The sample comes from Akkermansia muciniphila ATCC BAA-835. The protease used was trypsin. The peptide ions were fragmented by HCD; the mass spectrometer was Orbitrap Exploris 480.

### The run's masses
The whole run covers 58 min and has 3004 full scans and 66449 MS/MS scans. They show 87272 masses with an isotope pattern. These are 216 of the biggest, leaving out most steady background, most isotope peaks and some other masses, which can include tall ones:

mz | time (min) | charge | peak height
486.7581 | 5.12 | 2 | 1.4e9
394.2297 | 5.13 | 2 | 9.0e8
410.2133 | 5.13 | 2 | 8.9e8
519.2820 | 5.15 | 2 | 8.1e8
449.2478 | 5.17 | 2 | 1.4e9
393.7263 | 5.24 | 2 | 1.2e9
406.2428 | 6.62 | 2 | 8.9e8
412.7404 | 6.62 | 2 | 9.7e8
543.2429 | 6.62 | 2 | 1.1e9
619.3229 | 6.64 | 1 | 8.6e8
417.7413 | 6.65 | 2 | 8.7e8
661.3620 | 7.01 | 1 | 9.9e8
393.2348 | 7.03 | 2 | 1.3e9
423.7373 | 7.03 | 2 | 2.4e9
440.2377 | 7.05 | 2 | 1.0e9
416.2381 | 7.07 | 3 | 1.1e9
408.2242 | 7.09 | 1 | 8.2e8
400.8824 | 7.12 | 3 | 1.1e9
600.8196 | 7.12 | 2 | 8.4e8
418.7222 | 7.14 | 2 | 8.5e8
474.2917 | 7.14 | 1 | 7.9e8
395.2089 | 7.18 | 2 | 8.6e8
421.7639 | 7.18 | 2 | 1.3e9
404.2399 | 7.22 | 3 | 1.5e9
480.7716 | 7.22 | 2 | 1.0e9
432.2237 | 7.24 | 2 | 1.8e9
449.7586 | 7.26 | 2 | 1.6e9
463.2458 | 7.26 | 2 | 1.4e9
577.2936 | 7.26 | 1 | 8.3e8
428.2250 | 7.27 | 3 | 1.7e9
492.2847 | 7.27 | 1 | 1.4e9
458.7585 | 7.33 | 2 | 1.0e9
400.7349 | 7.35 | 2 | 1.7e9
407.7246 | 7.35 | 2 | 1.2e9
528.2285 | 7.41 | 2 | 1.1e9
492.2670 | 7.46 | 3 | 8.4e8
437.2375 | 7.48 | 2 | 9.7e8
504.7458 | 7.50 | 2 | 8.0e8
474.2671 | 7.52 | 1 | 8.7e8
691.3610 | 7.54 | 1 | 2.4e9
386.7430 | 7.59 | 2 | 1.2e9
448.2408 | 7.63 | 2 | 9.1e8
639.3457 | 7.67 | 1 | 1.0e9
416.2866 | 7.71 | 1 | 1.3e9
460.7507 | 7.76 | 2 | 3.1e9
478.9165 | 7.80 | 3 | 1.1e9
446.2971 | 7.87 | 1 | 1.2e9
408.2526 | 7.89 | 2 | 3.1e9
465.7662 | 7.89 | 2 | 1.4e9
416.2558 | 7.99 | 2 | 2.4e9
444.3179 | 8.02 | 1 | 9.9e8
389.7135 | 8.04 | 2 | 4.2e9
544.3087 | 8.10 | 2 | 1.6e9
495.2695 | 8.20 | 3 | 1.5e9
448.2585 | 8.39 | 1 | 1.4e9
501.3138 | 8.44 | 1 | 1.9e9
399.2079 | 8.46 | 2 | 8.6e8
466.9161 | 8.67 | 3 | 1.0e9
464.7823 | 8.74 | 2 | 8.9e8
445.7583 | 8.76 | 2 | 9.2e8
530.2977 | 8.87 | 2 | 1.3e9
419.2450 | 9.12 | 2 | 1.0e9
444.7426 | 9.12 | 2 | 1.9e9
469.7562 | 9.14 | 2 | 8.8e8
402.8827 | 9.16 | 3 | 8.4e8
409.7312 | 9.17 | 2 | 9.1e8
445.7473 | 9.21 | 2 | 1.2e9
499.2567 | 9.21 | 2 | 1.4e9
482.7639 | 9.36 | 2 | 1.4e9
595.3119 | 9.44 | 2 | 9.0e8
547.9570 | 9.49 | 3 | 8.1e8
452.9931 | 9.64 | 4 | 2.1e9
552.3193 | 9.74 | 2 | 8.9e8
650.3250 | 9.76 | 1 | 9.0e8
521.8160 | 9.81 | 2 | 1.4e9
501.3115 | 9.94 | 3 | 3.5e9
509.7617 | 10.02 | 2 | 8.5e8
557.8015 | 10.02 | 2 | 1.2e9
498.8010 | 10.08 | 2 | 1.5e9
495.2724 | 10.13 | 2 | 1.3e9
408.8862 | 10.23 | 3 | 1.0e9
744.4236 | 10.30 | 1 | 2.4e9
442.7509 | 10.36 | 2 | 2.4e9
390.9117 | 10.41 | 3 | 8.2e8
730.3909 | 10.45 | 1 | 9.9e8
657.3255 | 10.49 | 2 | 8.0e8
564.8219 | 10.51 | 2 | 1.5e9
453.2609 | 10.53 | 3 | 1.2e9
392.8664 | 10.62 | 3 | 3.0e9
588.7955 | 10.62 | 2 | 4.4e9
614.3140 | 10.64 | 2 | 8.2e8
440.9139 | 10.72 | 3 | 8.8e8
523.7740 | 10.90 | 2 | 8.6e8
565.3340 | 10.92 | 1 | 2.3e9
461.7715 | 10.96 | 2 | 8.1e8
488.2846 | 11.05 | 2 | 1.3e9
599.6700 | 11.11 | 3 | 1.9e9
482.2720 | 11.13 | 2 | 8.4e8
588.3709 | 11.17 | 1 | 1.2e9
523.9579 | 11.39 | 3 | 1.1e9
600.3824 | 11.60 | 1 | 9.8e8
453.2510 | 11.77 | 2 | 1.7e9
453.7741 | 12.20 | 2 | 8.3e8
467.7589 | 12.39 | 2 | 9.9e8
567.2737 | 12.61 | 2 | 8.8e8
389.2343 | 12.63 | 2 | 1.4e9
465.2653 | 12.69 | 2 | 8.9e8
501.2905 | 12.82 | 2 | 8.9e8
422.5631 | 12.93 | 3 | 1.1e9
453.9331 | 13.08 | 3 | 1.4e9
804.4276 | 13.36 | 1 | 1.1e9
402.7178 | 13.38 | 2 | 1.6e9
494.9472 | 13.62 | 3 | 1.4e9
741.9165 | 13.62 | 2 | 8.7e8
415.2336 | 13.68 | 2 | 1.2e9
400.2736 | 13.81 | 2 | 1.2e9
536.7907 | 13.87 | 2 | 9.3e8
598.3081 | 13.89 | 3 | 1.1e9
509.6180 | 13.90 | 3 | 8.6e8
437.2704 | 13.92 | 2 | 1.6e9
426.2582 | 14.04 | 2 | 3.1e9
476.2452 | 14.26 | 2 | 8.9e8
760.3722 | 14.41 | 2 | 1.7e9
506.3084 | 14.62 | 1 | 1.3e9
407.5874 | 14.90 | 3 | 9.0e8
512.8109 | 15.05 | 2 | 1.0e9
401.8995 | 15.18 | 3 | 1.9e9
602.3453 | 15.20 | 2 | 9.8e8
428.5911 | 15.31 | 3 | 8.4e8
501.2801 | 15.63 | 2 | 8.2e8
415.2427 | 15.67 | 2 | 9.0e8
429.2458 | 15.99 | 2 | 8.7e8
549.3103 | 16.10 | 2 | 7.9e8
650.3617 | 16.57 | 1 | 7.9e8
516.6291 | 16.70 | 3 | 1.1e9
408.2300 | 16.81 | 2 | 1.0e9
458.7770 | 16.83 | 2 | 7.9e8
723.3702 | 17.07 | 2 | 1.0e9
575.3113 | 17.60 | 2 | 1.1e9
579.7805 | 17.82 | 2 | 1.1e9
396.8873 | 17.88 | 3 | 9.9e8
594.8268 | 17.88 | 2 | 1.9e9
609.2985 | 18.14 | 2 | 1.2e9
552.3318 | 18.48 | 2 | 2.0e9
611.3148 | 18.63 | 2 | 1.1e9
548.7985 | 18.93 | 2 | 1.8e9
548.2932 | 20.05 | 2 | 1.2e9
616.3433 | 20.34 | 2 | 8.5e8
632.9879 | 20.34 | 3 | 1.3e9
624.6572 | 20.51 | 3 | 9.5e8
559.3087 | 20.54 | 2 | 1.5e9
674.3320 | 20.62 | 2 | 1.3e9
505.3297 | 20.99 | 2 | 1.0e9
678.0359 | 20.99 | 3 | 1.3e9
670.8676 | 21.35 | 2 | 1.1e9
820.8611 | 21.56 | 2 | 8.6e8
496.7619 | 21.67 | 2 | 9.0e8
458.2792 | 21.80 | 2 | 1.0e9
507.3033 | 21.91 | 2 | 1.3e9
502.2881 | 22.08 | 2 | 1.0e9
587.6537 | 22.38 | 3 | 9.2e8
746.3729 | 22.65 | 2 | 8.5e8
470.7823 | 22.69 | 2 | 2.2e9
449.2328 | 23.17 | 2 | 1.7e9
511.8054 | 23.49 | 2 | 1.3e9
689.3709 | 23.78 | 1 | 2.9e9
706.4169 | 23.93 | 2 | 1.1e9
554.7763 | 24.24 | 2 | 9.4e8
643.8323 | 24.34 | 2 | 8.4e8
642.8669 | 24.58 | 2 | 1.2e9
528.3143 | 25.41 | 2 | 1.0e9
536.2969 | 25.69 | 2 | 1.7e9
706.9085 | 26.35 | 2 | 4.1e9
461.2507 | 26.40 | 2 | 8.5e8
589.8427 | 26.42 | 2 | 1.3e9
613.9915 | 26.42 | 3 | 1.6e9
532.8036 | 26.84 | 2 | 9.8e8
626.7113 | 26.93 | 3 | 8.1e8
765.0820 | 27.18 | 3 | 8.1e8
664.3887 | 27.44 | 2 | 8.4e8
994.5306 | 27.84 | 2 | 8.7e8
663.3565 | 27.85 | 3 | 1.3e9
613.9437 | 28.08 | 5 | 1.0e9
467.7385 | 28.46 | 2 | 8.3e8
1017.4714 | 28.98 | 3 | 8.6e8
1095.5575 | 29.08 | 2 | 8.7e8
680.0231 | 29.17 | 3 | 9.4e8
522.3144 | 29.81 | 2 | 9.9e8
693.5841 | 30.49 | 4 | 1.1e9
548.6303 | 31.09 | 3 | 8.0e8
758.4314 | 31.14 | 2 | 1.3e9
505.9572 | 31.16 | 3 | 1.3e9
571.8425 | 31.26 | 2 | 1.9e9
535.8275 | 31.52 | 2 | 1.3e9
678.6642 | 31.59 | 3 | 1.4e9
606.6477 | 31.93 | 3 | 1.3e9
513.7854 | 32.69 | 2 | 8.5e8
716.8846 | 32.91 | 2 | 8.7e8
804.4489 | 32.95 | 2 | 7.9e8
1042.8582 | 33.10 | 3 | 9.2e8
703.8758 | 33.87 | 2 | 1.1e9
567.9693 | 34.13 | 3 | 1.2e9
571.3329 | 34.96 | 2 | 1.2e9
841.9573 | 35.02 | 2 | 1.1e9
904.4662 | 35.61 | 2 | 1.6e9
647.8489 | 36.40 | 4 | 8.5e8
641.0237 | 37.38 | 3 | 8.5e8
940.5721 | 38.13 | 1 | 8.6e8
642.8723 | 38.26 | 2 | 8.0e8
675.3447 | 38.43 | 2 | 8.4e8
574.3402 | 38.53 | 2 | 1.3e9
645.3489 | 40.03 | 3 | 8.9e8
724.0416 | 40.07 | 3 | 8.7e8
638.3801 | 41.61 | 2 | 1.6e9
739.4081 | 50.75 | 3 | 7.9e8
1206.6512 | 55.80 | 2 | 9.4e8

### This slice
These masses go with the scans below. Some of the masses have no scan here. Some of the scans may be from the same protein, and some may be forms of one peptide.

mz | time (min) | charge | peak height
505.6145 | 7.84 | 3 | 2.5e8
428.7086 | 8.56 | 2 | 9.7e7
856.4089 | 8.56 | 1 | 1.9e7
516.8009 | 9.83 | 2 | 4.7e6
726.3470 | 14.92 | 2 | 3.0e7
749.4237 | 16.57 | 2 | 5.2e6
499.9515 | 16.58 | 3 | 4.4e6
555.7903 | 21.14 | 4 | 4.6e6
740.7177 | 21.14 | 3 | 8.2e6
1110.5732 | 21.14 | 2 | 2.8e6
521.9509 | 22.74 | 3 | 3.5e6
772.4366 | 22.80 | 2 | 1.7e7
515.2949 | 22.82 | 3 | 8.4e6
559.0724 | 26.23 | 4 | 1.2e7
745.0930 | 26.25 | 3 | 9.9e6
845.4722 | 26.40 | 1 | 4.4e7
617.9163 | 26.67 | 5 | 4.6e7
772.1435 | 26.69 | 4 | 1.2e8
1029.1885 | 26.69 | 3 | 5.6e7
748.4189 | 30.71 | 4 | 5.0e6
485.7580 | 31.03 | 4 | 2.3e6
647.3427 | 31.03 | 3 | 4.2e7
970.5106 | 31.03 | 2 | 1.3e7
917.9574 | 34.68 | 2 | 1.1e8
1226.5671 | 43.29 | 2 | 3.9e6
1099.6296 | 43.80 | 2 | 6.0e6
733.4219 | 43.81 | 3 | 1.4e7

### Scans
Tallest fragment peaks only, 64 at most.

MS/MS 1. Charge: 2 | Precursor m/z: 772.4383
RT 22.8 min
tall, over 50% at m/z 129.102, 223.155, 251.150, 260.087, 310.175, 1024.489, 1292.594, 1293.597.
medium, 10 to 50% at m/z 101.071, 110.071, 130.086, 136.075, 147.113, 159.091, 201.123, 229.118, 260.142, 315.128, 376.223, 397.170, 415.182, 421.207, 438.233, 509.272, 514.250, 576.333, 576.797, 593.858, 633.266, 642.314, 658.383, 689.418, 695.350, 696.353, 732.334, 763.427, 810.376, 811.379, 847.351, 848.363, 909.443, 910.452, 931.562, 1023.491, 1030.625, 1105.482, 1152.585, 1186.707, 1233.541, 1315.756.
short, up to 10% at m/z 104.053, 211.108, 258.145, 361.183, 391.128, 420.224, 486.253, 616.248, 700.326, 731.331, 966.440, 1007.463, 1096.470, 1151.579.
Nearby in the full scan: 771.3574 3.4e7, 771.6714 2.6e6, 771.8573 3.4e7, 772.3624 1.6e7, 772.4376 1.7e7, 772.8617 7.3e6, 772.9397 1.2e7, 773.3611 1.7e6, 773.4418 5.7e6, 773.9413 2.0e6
Fragment matches:
mz,ion
101.071,Imm-Q
129.102,y1-H2O
130.086,y1-NH3
147.113,y1
201.123,a2
211.108,b2-H2O
229.118,b2
258.145,y2-NH3
397.170,b4-H2O
415.182,b4
486.253,a5
514.250,b5
576.333,y5
593.858,y11++
658.383,y12++
689.418,y6
763.427,prec-H2O++
931.562,y8
1030.625,y9
1186.707,y11
1315.756,y12
What it could be:
* EVEGVVNKLSLTQK | high
From: Multifunctional fusion protein (secD, B2UL50)
Probable second peptide in the scan: SGDMKNVDWAQYK, 2+, precursor 771.36. Ions: b3 260.087, y2 310.175, b4 391.128, y3 438.233, y4 509.272, b6 633.266, y5 695.350, b7 732.334, y6 810.376, y7 909.443, y8 1023.491, y9 1151.579

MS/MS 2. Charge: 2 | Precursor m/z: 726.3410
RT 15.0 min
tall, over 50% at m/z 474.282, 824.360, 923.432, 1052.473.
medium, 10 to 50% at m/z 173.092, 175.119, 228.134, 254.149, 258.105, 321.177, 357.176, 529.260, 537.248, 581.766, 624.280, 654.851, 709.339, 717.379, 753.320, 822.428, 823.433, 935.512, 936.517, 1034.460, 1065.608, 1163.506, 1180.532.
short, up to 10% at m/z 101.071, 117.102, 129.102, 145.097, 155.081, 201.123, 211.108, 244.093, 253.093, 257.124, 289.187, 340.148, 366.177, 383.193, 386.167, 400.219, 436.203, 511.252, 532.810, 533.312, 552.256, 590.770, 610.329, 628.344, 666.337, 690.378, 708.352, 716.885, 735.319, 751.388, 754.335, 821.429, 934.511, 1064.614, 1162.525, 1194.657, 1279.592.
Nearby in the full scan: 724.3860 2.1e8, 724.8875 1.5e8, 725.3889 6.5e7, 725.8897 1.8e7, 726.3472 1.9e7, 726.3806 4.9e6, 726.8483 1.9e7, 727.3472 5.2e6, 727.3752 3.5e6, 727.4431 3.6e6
Fragment matches:
mz,ion
101.071,Imm-Q
129.102,y1-H2O
145.097,a2
155.081,b2-H2O
173.092,b2
201.123,internal TV
228.134,internal VQ
254.149,b3-H2O
321.177,y3
357.176,internal VQE
383.193,b4-NH3
400.219,b4
436.203,y4
511.252,b5-H2O
529.260,b5
537.248,y5
581.766,y11-H2O++
590.770,y11++
624.280,y6
735.319,y7-H2O
753.320,y7
824.360,y8
923.432,y9
1034.460,y10-H2O
1052.473,y10
1162.525,y11-H2O
1163.506,y11-NH3
1180.532,y11
1279.592,y12
What it could be:
* ATVQEVAESTDSSK | fairly high
From: Multifunctional fusion protein (secD, B2UL50)

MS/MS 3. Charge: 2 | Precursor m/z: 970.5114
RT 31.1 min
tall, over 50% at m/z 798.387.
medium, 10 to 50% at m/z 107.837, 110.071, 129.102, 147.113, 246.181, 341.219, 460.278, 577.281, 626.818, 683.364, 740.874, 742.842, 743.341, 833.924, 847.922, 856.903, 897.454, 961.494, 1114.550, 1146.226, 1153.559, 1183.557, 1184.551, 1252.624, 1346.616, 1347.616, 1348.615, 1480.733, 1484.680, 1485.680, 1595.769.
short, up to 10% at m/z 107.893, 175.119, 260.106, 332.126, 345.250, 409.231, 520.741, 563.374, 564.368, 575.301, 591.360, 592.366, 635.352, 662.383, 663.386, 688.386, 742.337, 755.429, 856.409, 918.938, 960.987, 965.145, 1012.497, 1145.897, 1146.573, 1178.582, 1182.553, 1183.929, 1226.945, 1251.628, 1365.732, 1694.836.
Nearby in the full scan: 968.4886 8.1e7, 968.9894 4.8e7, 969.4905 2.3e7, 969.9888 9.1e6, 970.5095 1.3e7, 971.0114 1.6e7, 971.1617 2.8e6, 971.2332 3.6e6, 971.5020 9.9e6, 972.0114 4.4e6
Fragment matches:
mz,ion
110.071,Imm-H
129.102,y1-H2O
147.113,y1
246.181,y2
260.106,b2
345.250,y3
460.278,y4
520.741,b9++
575.301,y5
577.281,b10++
626.818,b11++
683.364,b12++
688.386,y6
740.874,b13++
798.387,b14++
847.922,b15++
897.454,b16++
961.494,prec-H2O++
1153.559,b10
1252.624,b11
1480.733,b13
1595.769,b14
1694.836,b15
What it could be:
* MQLGHDRMAIVLDDVVK | high
From: Multifunctional fusion protein (secD, B2UL50)

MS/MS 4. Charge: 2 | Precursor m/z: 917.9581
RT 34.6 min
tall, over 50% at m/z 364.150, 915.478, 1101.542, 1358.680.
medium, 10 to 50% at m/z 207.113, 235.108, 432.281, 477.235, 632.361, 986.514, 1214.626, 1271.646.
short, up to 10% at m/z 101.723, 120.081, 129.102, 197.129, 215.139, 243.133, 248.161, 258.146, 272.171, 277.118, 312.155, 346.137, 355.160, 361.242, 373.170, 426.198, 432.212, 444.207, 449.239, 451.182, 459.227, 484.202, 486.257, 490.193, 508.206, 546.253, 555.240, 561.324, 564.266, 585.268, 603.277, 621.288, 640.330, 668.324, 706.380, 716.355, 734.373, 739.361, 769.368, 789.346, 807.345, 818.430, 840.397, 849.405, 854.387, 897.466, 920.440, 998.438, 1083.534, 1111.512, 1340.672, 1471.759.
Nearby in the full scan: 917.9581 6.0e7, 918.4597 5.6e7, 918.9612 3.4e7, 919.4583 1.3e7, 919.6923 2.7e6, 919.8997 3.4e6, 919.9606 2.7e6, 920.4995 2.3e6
Fragment matches:
mz,ion
120.081,Imm-F
129.102,y1-H2O
197.129,internal LT-H2O
207.113,a2
215.139,internal LT
235.108,b2
243.133,internal EI
248.161,y2
258.146,internal ISG
277.118,internal FE
346.137,b3-H2O
355.160,internal APGE
361.242,y3
364.150,b3
373.170,internal SGLD
432.281,y4
449.239,y9-H2O++
459.227,b4-H2O
477.235,b4
484.202,internal PGEAE
546.253,b5-H2O
555.240,internal PGEAEA
561.324,y5
564.266,b5
603.277,b6-H2O
621.288,b6
632.361,y6
706.380,a7
716.355,b7-H2O
734.373,b7
818.430,y8
849.405,b8
897.466,y9-H2O
915.478,y9
920.440,b9
986.514,y10
1083.534,y11-H2O
1101.542,y11
1214.626,y12
1271.646,y13
1340.672,y14-H2O
1358.680,y14
1471.759,y15
What it could be:
* SFEISGLDAPGEAEALTK | high
From: Multifunctional fusion protein (secD, B2UL50)

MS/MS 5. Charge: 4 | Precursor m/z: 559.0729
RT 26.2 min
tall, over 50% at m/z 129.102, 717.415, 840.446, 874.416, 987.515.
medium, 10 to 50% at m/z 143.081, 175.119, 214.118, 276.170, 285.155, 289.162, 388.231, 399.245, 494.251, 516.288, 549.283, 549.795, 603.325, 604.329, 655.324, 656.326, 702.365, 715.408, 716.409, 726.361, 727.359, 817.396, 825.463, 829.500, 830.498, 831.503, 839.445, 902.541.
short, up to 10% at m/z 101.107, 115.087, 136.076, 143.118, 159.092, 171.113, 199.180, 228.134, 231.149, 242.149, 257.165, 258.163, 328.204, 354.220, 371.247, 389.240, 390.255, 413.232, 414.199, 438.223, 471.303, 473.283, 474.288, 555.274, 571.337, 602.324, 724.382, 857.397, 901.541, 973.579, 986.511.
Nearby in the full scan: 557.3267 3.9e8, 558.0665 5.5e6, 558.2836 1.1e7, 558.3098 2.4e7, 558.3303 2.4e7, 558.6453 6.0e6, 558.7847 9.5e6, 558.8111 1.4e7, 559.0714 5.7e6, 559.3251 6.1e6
Fragment matches:
mz,ion
101.107,a1
129.102,b2++
175.119,y1
285.155,y5-NH3++
413.232,y8++
471.303,y4
825.463,y8
What it could be:
* KKDNLNLIEVQIPAADPAKR | low
From: Multifunctional fusion protein (secD, B2UL50), if the peptide is right
Probable second peptide in the scan: KFLATTFMR, 2+, precursor 557.81. Ions: b2 276.170, y5 655.324, y6 726.361, y7 839.445, y8 986.511

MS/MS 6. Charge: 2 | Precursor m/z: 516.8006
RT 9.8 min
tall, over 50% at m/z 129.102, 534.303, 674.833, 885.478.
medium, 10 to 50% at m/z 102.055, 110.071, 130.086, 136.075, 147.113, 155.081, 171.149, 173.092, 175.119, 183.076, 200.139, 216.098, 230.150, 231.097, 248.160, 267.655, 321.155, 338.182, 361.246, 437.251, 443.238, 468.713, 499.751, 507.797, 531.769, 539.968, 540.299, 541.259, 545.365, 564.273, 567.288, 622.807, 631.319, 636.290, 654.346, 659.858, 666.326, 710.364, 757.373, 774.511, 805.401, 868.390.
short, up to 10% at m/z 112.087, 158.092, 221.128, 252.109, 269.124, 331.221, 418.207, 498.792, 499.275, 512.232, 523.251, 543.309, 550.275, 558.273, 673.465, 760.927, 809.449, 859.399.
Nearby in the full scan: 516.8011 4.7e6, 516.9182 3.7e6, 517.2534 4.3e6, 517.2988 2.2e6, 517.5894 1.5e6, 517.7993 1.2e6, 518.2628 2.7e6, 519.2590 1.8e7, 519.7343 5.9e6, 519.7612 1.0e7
Fragment matches:
mz,ion
102.055,a1
129.102,y1-H2O
130.086,y1-NH3
147.113,y1
230.150,y2-H2O
231.097,a2
248.160,y2
361.246,y3
507.797,prec-H2O++
541.259,b5-H2O
545.365,y5
654.346,b6-H2O
673.465,y6
774.511,y7
What it could be:
* EETKAILTK | high
From: Multifunctional fusion protein (secD, B2UL50)

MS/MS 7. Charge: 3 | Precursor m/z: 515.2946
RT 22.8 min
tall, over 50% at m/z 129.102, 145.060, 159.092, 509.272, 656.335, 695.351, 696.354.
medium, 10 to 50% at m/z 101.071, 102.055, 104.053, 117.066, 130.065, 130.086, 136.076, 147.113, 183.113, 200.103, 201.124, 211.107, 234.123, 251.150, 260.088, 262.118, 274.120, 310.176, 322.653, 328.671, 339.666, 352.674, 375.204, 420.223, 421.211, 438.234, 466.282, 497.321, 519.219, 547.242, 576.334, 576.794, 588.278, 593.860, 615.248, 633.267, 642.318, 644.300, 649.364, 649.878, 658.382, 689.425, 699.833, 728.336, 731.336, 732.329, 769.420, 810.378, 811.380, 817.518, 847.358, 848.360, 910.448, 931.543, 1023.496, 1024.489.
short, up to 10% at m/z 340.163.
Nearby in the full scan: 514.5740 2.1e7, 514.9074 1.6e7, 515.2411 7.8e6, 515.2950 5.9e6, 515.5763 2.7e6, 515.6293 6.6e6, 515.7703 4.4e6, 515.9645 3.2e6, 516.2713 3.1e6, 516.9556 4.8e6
The same neutral mass as scan 1, in a different charge state and at about the same time. Recurring here: scan 1's y1, y5, y6, y11++ and y12++.
Fragment matches:
mz,ion
101.071,Imm-Q
102.055,a1
129.102,y1-H2O
130.086,y1-NH3
147.113,y1
201.124,a2
211.107,b2-H2O
466.282,y8++
576.334,y5
593.860,y11++
658.382,y12++
689.425,y6
817.518,y7
What it could be:
* EVEGVVNKLSLTQK | high
From: Multifunctional fusion protein (secD, B2UL50)
Probable second peptide in the scan: SGDMKNVDWAQYK, 3+, precursor 514.57. Ions: b2 145.060, b3 260.088, y2 310.176, y3 438.234, y4 509.272, b5 519.219, b6 633.267, y5 695.351, b7 732.329, y6 810.378, b8 847.358

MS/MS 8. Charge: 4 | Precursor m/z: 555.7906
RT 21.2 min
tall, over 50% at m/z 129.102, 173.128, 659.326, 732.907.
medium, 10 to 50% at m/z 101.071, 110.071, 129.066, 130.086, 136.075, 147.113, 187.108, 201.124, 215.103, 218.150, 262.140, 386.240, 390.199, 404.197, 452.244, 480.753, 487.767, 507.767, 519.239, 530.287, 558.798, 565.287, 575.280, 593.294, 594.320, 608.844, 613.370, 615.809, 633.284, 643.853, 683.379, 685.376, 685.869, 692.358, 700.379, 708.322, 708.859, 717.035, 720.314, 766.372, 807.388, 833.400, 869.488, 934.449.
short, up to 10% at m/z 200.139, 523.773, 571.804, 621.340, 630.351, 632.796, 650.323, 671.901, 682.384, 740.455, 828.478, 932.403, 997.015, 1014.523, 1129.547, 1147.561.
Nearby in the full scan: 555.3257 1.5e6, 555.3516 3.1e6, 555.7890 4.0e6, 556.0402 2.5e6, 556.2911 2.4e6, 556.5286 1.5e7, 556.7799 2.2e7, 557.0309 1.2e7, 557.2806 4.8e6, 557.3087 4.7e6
Fragment matches:
mz,ion
101.071,a2
110.071,Imm-H
129.066,b2
129.102,y1-H2O
130.086,y1-NH3
147.113,y1
200.139,a3
262.140,y2
390.199,y4
487.767,b10++
519.239,y5
523.773,y20++++
565.287,y16+++
594.320,b12++
633.284,y6
643.853,b13++
683.379,b7
685.376,b14-H2O++
685.869,b14-NH3++
692.358,y13++
717.035,y21+++
720.314,y7
833.400,y8
934.449,y9
997.015,y19++
1129.547,y11-H2O
1147.561,y11
What it could be:
* AGVDLARPGHVNVTLSNEGADK | high
From: Multifunctional fusion protein (secD, B2UL50)
Probable second peptide in the scan: VKDYSVDVSTDGEKWQPAAK, 4+, precursor 556.53. Ions: y2 218.150, y4 386.240, b5 593.294, y6 700.379, b7 807.388, y7 828.478

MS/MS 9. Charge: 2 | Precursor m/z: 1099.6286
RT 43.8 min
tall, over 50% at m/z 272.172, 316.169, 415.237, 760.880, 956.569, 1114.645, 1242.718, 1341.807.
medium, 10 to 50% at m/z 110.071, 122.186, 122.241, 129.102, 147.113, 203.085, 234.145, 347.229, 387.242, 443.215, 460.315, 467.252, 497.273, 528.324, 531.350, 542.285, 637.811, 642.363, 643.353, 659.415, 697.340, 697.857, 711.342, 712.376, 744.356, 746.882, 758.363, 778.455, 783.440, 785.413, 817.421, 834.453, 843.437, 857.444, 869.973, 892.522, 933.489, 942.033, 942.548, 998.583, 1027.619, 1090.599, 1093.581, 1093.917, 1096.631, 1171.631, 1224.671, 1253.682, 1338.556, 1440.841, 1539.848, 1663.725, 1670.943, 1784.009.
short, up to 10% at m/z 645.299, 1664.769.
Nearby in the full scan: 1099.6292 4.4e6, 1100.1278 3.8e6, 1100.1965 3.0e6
Fragment matches:
mz,ion
129.102,y1-H2O
147.113,y1
203.085,b2
234.145,y2
316.169,b3
347.229,y3
387.242,a4
415.237,b4
443.215,internal VLDD
460.315,y4
497.273,internal PTVQA
528.324,b5
531.350,y5
643.353,b6
659.415,y6
712.376,b14-NH3++
758.363,b7
778.455,y15++
834.453,b16++
857.444,b8
869.973,b17++
892.522,y17++
942.033,y18++
956.569,y9
998.583,y19++
1027.619,y10
1096.631,y11-H2O
1114.645,y11
1171.631,b11
1224.671,b12-H2O
1242.718,y12
1341.807,y13
1539.848,b15
1670.943,y16
1784.009,y17
What it could be:
* MAIVLDDVVKSAPTVQAILSK | high
From: Multifunctional fusion protein (secD, B2UL50)

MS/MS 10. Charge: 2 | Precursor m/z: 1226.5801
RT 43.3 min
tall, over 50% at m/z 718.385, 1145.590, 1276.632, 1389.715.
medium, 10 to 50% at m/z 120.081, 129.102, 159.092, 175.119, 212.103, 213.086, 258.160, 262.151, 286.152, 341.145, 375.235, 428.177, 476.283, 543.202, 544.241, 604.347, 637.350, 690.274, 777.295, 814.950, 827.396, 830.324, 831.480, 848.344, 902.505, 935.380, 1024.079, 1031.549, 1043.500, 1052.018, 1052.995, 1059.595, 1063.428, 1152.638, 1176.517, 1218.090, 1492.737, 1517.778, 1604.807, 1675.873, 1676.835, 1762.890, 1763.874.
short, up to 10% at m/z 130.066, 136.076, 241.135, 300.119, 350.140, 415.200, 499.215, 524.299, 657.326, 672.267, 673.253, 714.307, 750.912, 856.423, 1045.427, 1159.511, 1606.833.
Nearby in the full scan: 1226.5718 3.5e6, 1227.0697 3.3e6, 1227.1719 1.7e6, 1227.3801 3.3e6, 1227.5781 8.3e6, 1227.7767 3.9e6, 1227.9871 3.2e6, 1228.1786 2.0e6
Fragment matches:
mz,ion
120.081,Imm-F
175.119,y1
212.103,internal PN
213.086,internal DP
262.151,y2
300.119,internal SDP
341.145,internal PNE
350.140,b3
375.235,y3
428.177,internal PNES
476.283,y4
499.215,internal PNESA
604.347,y5
672.267,b6-H2O
673.253,b6-NH3
690.274,b6
718.385,y6
830.324,b8-H2O
848.344,b8
902.505,y8
935.380,b9
1031.549,y9
1043.500,y19-NH3++
1045.427,b10-H2O
1052.018,y19++
1063.428,b10
1145.590,y10
1176.517,b11
1276.632,y11
1389.715,y12
1517.778,y13
1604.807,y14
1762.890,y16
What it could be:
* FSDPNESASQIMNEAINQTLSR | high
From: Multifunctional fusion protein (secD, B2UL50)

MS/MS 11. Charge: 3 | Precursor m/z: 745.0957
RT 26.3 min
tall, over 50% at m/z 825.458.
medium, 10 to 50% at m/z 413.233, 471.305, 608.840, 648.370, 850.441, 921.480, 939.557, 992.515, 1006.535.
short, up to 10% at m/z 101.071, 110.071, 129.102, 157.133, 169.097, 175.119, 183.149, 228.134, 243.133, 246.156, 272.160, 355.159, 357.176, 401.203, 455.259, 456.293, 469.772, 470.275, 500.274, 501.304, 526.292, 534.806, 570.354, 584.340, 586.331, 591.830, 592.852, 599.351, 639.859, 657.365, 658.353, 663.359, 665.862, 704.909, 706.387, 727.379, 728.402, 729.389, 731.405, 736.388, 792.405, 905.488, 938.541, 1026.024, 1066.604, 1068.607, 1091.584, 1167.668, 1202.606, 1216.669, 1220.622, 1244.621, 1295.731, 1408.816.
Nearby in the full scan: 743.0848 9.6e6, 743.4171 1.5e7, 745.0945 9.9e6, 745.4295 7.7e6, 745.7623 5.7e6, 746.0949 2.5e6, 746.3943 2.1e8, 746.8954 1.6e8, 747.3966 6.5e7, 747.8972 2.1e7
Fragment matches:
mz,ion
101.071,Imm-Q
129.102,b2++
169.097,internal PA
175.119,y1
228.134,internal NL
243.133,internal IE
355.159,internal PAAD
357.176,internal EVQ
413.233,y8++
455.259,internal NLNL
469.772,y9++
471.305,y4
526.292,b9-NH3++
534.806,b9++
584.340,b10++
586.331,y5
599.351,b5
639.859,b11-NH3++
648.370,b11++
657.365,y6
704.909,b12++
728.402,y7
825.458,y8
938.541,y9
939.557,b8
1066.604,y10
1068.607,b9
1167.668,b10
1295.731,b11
1408.816,b12
What it could be:
* KKDNLNLIEVQIPAADPAKR | high
From: Multifunctional fusion protein (secD, B2UL50)

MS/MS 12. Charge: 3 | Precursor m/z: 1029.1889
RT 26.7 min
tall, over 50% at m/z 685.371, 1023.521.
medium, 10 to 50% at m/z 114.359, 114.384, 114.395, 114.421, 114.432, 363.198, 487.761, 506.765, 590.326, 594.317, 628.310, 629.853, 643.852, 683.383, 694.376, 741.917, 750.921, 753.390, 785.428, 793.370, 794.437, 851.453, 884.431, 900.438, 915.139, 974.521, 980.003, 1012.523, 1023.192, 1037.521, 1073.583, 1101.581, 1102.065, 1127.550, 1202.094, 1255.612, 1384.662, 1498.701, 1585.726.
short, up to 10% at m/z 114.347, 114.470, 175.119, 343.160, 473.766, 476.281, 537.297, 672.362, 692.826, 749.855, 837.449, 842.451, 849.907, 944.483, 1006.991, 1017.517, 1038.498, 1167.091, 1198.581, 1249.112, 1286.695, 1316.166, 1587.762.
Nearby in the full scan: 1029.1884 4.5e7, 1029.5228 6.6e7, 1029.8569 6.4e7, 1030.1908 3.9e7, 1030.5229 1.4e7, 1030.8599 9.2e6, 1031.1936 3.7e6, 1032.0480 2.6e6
Compared with scan 8, this peptide measures about 865.41 Da heavier. The peaks in common include that scan's b7, b10++, b12++ and b13++. Shifted by that mass: that scan's y1 to 1012.523 (y8 here), y2 to 1127.550 (y9 here), y4 to 1255.612 (y11 here), y5 to 1384.662 (y12 here), y6 to 1498.701 (y13 here).
Fragment matches:
mz,ion
175.119,y1
343.160,b4
363.198,y3
476.281,y4
487.761,b10++
506.765,y8++
537.297,b11++
590.326,y5
594.317,b12++
628.310,y11++
643.852,b13++
683.383,b7
685.371,b14-H2O++
692.826,y12++
694.376,b14++
741.917,b15-H2O++
749.855,y13++
750.921,b15++
753.390,y6
785.428,b16-H2O++
793.370,y14++
794.437,b16++
837.449,b9
842.451,b17-H2O++
849.907,y15++
851.453,b17++
884.431,y7
900.438,y16++
944.483,b19++
974.521,b10
980.003,b20++
1006.991,y18++
1012.523,y8
1023.192,prec-H2O+++
1023.521,prec-NH3+++
1037.521,b21++
1073.583,b11
1101.581,b22++
1127.550,y9
1167.091,b23++
1198.581,y10
1202.094,y22++
1255.612,y11
1286.695,b13
1384.662,y12
1498.701,y13
1585.726,y14
What it could be:
* AGVDLARPGHVNVTLSNEGADKMYNLTSR | high
From: Multifunctional fusion protein (secD, B2UL50)

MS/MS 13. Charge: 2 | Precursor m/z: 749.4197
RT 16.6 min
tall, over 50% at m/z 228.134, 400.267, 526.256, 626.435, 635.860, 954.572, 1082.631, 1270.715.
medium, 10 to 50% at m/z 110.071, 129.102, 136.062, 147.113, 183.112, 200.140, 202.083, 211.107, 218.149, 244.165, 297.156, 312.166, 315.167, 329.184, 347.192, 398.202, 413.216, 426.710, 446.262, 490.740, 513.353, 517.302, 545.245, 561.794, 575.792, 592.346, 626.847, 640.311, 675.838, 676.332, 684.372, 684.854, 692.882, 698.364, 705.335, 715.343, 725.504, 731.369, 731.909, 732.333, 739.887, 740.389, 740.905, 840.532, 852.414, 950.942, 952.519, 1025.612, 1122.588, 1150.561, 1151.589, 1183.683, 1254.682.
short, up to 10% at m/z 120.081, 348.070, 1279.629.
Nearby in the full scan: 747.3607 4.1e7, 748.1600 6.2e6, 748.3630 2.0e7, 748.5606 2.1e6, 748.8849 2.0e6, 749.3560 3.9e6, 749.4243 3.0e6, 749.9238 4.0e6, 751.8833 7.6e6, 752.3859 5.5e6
Fragment matches:
mz,ion
129.102,y1-H2O
147.113,y1
200.140,a2
202.083,internal NS
211.107,b2-NH3
228.134,b2
244.165,y2
297.156,b3-H2O
315.167,b3
398.202,b4-H2O
400.267,y3
513.353,y4
592.346,y11++
626.435,y5
635.860,y12++
640.311,b7-H2O
684.372,y13-NH3++
692.882,y13++
725.504,y6
740.905,prec-NH3++
840.532,y7
954.572,y8
1025.612,y9
1082.631,y10
1183.683,y11
1254.682,b12
1270.715,y12
What it could be:
* LNSTGANDVIIRPK | fairly high
From: Multifunctional fusion protein (secD, B2UL50)
Probable second peptide in the scan: RWSDGLHQAVEAK, 2+, precursor 748.88. Ions: y2 218.149, y3 347.192, y4 446.262, y5 517.302, b4 545.245, b7 852.414, y9 952.519

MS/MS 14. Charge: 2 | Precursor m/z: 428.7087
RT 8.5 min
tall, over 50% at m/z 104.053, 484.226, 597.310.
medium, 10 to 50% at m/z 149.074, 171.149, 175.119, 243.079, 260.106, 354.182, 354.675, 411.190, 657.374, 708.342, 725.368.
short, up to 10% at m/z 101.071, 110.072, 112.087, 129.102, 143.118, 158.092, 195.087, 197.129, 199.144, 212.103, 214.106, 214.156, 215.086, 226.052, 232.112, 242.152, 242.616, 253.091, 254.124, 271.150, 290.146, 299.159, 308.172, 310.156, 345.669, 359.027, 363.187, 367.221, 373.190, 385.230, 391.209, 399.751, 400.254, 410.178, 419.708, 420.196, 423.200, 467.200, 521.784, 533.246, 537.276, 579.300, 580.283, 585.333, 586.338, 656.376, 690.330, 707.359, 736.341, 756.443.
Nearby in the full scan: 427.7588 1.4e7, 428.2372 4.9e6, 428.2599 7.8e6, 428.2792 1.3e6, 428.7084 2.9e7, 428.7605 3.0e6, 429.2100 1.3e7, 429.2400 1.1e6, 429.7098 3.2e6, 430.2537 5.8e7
Fragment matches:
mz,ion
101.071,Imm-Q
104.053,Imm-M
110.072,Imm-H
112.087,Imm-R-NH3
158.092,y1-NH3
175.119,y1
195.087,internal GH
214.156,internal QL-CO
232.112,a2
242.152,internal QL
242.616,y4++
243.079,b2-NH3
253.091,internal HD
260.106,b2
290.146,y2
299.159,y5++
308.172,internal LGH
354.182,y6-H2O++
354.675,y6-NH3++
363.187,y6++
373.190,b3
410.178,y3-NH3
420.196,prec-NH3++
423.200,internal LGHD
467.200,y4-NH3
484.226,y4
579.300,y5-H2O
580.283,y5-NH3
597.310,y5
707.359,y6-H2O
708.342,y6-NH3
725.368,y6
What it could be:
* MQLGHDR | high
From: Multifunctional fusion protein (secD, B2UL50)

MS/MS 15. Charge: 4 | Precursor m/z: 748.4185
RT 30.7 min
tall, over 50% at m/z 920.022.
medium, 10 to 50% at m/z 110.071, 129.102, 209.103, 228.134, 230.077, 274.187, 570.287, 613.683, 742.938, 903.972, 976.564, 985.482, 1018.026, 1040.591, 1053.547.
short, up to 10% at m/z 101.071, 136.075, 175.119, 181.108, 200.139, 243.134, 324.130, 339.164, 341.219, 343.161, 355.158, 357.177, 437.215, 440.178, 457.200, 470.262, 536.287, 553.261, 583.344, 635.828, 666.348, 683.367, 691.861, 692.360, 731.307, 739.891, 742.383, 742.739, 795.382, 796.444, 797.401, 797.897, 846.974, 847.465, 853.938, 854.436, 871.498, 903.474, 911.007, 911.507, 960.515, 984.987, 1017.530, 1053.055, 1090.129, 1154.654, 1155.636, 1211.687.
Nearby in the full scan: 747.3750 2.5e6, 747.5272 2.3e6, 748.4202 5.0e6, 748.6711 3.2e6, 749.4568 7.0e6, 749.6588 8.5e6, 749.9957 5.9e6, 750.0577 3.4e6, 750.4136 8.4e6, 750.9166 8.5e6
Fragment matches:
mz,ion
101.071,Imm-Q
129.102,y1-H2O
200.139,internal AK
228.134,internal NL
230.077,b2
243.134,internal IE
339.164,internal EVQ-H2O
341.219,internal LNL
343.161,b3
355.158,internal PAAD
357.177,internal EVQ
440.178,b4-NH3
457.200,b4
470.262,internal NLIE
553.261,b5-NH3
570.287,b5
613.683,y17+++
666.348,b6-NH3
683.367,b6
742.938,y13++
795.382,b7-NH3
871.498,y16++
911.007,y17-H2O++
911.507,y17-NH3++
920.022,y17++
976.564,y18++
1040.591,y19++
1090.129,y20++
1154.654,y21++
What it could be:
* DNLNLIEVQIPAADPAKREETKAILTK | fairly high
From: Multifunctional fusion protein (secD, B2UL50)

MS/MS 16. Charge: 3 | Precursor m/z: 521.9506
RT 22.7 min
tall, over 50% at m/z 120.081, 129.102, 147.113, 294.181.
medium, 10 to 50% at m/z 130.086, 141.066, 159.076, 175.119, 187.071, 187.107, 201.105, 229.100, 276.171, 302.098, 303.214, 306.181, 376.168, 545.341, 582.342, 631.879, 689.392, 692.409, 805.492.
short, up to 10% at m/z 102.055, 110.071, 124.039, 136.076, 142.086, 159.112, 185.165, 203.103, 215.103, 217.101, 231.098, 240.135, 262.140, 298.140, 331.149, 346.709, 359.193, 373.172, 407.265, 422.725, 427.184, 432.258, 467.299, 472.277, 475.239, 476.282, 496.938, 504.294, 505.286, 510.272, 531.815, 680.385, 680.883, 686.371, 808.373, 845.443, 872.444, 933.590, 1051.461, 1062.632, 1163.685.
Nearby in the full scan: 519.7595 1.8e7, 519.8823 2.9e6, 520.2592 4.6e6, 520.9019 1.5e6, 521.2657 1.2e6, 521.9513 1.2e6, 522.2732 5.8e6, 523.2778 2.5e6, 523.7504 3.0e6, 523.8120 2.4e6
Fragment matches:
mz,ion
102.055,Imm-E
120.081,Imm-F
159.076,a2
175.119,y1
187.071,b2
187.107,internal DV-CO
203.103,internal TE-CO
215.103,internal DV
231.098,internal TE
302.098,b3
303.214,y2
346.709,y5++
359.193,internal TEK
432.258,y3
467.299,y7++
472.277,internal TEKI
531.815,y8++
545.341,y4
582.342,y9++
631.879,y10++
680.385,y11-H2O++
680.883,y11-NH3++
689.392,y11++
692.409,y5
805.492,y6
872.444,b8
933.590,y7
1062.632,y8
1163.685,y9
What it could be:
* GEDVTEKIFLEKR | high
From: Multifunctional fusion protein (secD, B2UL50)

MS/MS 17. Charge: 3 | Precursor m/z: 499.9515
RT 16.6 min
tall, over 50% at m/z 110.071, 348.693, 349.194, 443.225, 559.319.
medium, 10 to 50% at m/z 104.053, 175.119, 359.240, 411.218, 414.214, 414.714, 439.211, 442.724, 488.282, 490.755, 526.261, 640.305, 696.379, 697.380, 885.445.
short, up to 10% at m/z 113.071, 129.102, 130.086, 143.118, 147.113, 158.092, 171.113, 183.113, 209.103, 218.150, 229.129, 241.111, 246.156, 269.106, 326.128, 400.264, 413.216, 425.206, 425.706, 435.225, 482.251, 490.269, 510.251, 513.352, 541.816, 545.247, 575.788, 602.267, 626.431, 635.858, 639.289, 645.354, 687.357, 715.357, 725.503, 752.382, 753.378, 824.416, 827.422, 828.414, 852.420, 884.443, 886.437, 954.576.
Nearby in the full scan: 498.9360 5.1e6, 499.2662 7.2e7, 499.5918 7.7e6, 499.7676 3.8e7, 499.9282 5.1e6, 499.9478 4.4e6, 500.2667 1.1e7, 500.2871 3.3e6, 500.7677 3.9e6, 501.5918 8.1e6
The same neutral mass as scan 13, in a different charge state and at about the same time. The peaks in common include scan 13's y1, y3, y4, y5, y6, y8 and y12++.
Fragment matches:
mz,ion
129.102,y1-H2O
130.086,y1-NH3
147.113,y1
400.264,y3
513.352,y4
526.261,b6-H2O
541.816,y10++
626.431,y5
635.858,y12++
640.305,b7-H2O
725.503,y6
954.576,y8
What it could be:
* LNSTGANDVIIRPK | fairly high
From: Multifunctional fusion protein (secD, B2UL50)
Probable second peptide in the scan: RWSDGLHQAVEAK, 3+, precursor 499.59. Ions: y2 218.150, b4 545.247, b5 602.267, y6 645.354, b6 715.357

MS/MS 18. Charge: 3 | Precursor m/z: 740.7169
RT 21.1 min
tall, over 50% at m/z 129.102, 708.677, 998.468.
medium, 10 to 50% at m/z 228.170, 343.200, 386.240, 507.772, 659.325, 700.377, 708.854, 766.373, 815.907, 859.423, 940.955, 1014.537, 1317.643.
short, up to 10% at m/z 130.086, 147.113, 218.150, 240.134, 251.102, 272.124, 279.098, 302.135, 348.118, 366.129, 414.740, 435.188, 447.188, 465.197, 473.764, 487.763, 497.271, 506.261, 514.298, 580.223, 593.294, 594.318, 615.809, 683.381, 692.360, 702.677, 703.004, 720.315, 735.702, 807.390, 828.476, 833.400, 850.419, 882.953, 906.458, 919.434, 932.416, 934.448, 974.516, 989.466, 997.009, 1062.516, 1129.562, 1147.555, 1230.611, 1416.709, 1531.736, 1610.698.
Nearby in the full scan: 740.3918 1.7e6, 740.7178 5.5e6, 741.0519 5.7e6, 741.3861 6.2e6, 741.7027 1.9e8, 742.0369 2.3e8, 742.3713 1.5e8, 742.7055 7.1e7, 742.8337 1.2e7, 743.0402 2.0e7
The same neutral mass as scan 8, in a different charge state and at about the same time. Shared peaks include scan 8's b10++, b12++, y1, y7, y8, y9, y11 and y19++.
Fragment matches:
mz,ion
129.102,y1-H2O
130.086,y1-NH3
147.113,y1
487.763,b10++
594.318,b12++
683.381,b7
720.315,y7
833.400,y8
882.953,y17++
934.448,y9
974.516,b10
997.009,y19++
1147.555,y11
What it could be:
* AGVDLARPGHVNVTLSNEGADK | fairly high
From: Multifunctional fusion protein (secD, B2UL50)
Probable second peptide in the scan: VKDYSVDVSTDGEKWQPAAK, 3+, precursor 741.70. Ions: y2 218.150, b2 228.170, b3 343.200, y4 386.240, b4 506.261, y5 514.298, b5 593.294, b6 692.360, y6 700.377, b7 807.390, y7 828.476, b8 906.458, y9 1014.537, y10 1129.562, y11 1230.611, y12 1317.643, y13 1416.709, y14 1531.736

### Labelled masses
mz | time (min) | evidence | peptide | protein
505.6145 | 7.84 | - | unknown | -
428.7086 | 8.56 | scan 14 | MQLGHDR | secD
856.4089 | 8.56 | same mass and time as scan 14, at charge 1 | MQLGHDR | secD
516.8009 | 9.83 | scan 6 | EETKAILTK | secD
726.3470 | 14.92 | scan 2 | ATVQEVAESTDSSK | secD
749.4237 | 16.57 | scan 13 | LNSTGANDVIIRPK | secD
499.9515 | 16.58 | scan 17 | LNSTGANDVIIRPK | secD
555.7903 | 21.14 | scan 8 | AGVDLARPGHVNVTLSNEGADK | secD
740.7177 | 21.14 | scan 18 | AGVDLARPGHVNVTLSNEGADK | secD
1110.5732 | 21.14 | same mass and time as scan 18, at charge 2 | AGVDLARPGHVNVTLSNEGADK | secD
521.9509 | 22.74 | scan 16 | GEDVTEKIFLEKR | secD
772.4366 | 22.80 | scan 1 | EVEGVVNKLSLTQK | secD
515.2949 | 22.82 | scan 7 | EVEGVVNKLSLTQK | secD
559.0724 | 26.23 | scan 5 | KKDNLNLIEVQIPAADPAKR (uncertain) | secD, if the peptide is right
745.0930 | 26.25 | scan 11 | KKDNLNLIEVQIPAADPAKR | secD
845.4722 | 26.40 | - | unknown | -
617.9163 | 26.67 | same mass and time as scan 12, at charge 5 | AGVDLARPGHVNVTLSNEGADKMYNLTSR | secD
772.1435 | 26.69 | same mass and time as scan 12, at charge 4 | AGVDLARPGHVNVTLSNEGADKMYNLTSR | secD
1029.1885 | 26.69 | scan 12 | AGVDLARPGHVNVTLSNEGADKMYNLTSR | secD
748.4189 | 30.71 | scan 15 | DNLNLIEVQIPAADPAKREETKAILTK | secD
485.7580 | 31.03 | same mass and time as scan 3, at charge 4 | MQLGHDRMAIVLDDVVK | secD
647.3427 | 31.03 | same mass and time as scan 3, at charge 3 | MQLGHDRMAIVLDDVVK | secD
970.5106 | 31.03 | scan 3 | MQLGHDRMAIVLDDVVK | secD
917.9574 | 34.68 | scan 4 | SFEISGLDAPGEAEALTK | secD
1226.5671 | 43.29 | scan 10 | FSDPNESASQIMNEAINQTLSR | secD
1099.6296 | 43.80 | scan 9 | MAIVLDDVVKSAPTVQAILSK | secD
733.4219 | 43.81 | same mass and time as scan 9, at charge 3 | MAIVLDDVVKSAPTVQAILSK | secD

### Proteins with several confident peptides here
- Scans 1, 2, 3, 4, 6, 7, 8, 9, 10, 11, 12, 13, 14, 15, 16, 17 and 18: 14 peptides of Multifunctional fusion protein (secD, B2UL50). These scans cover residues 110-152, 191-203, 214-288, 544-571 and 702-723 of its 793 residues. Scan 5 may belong here too.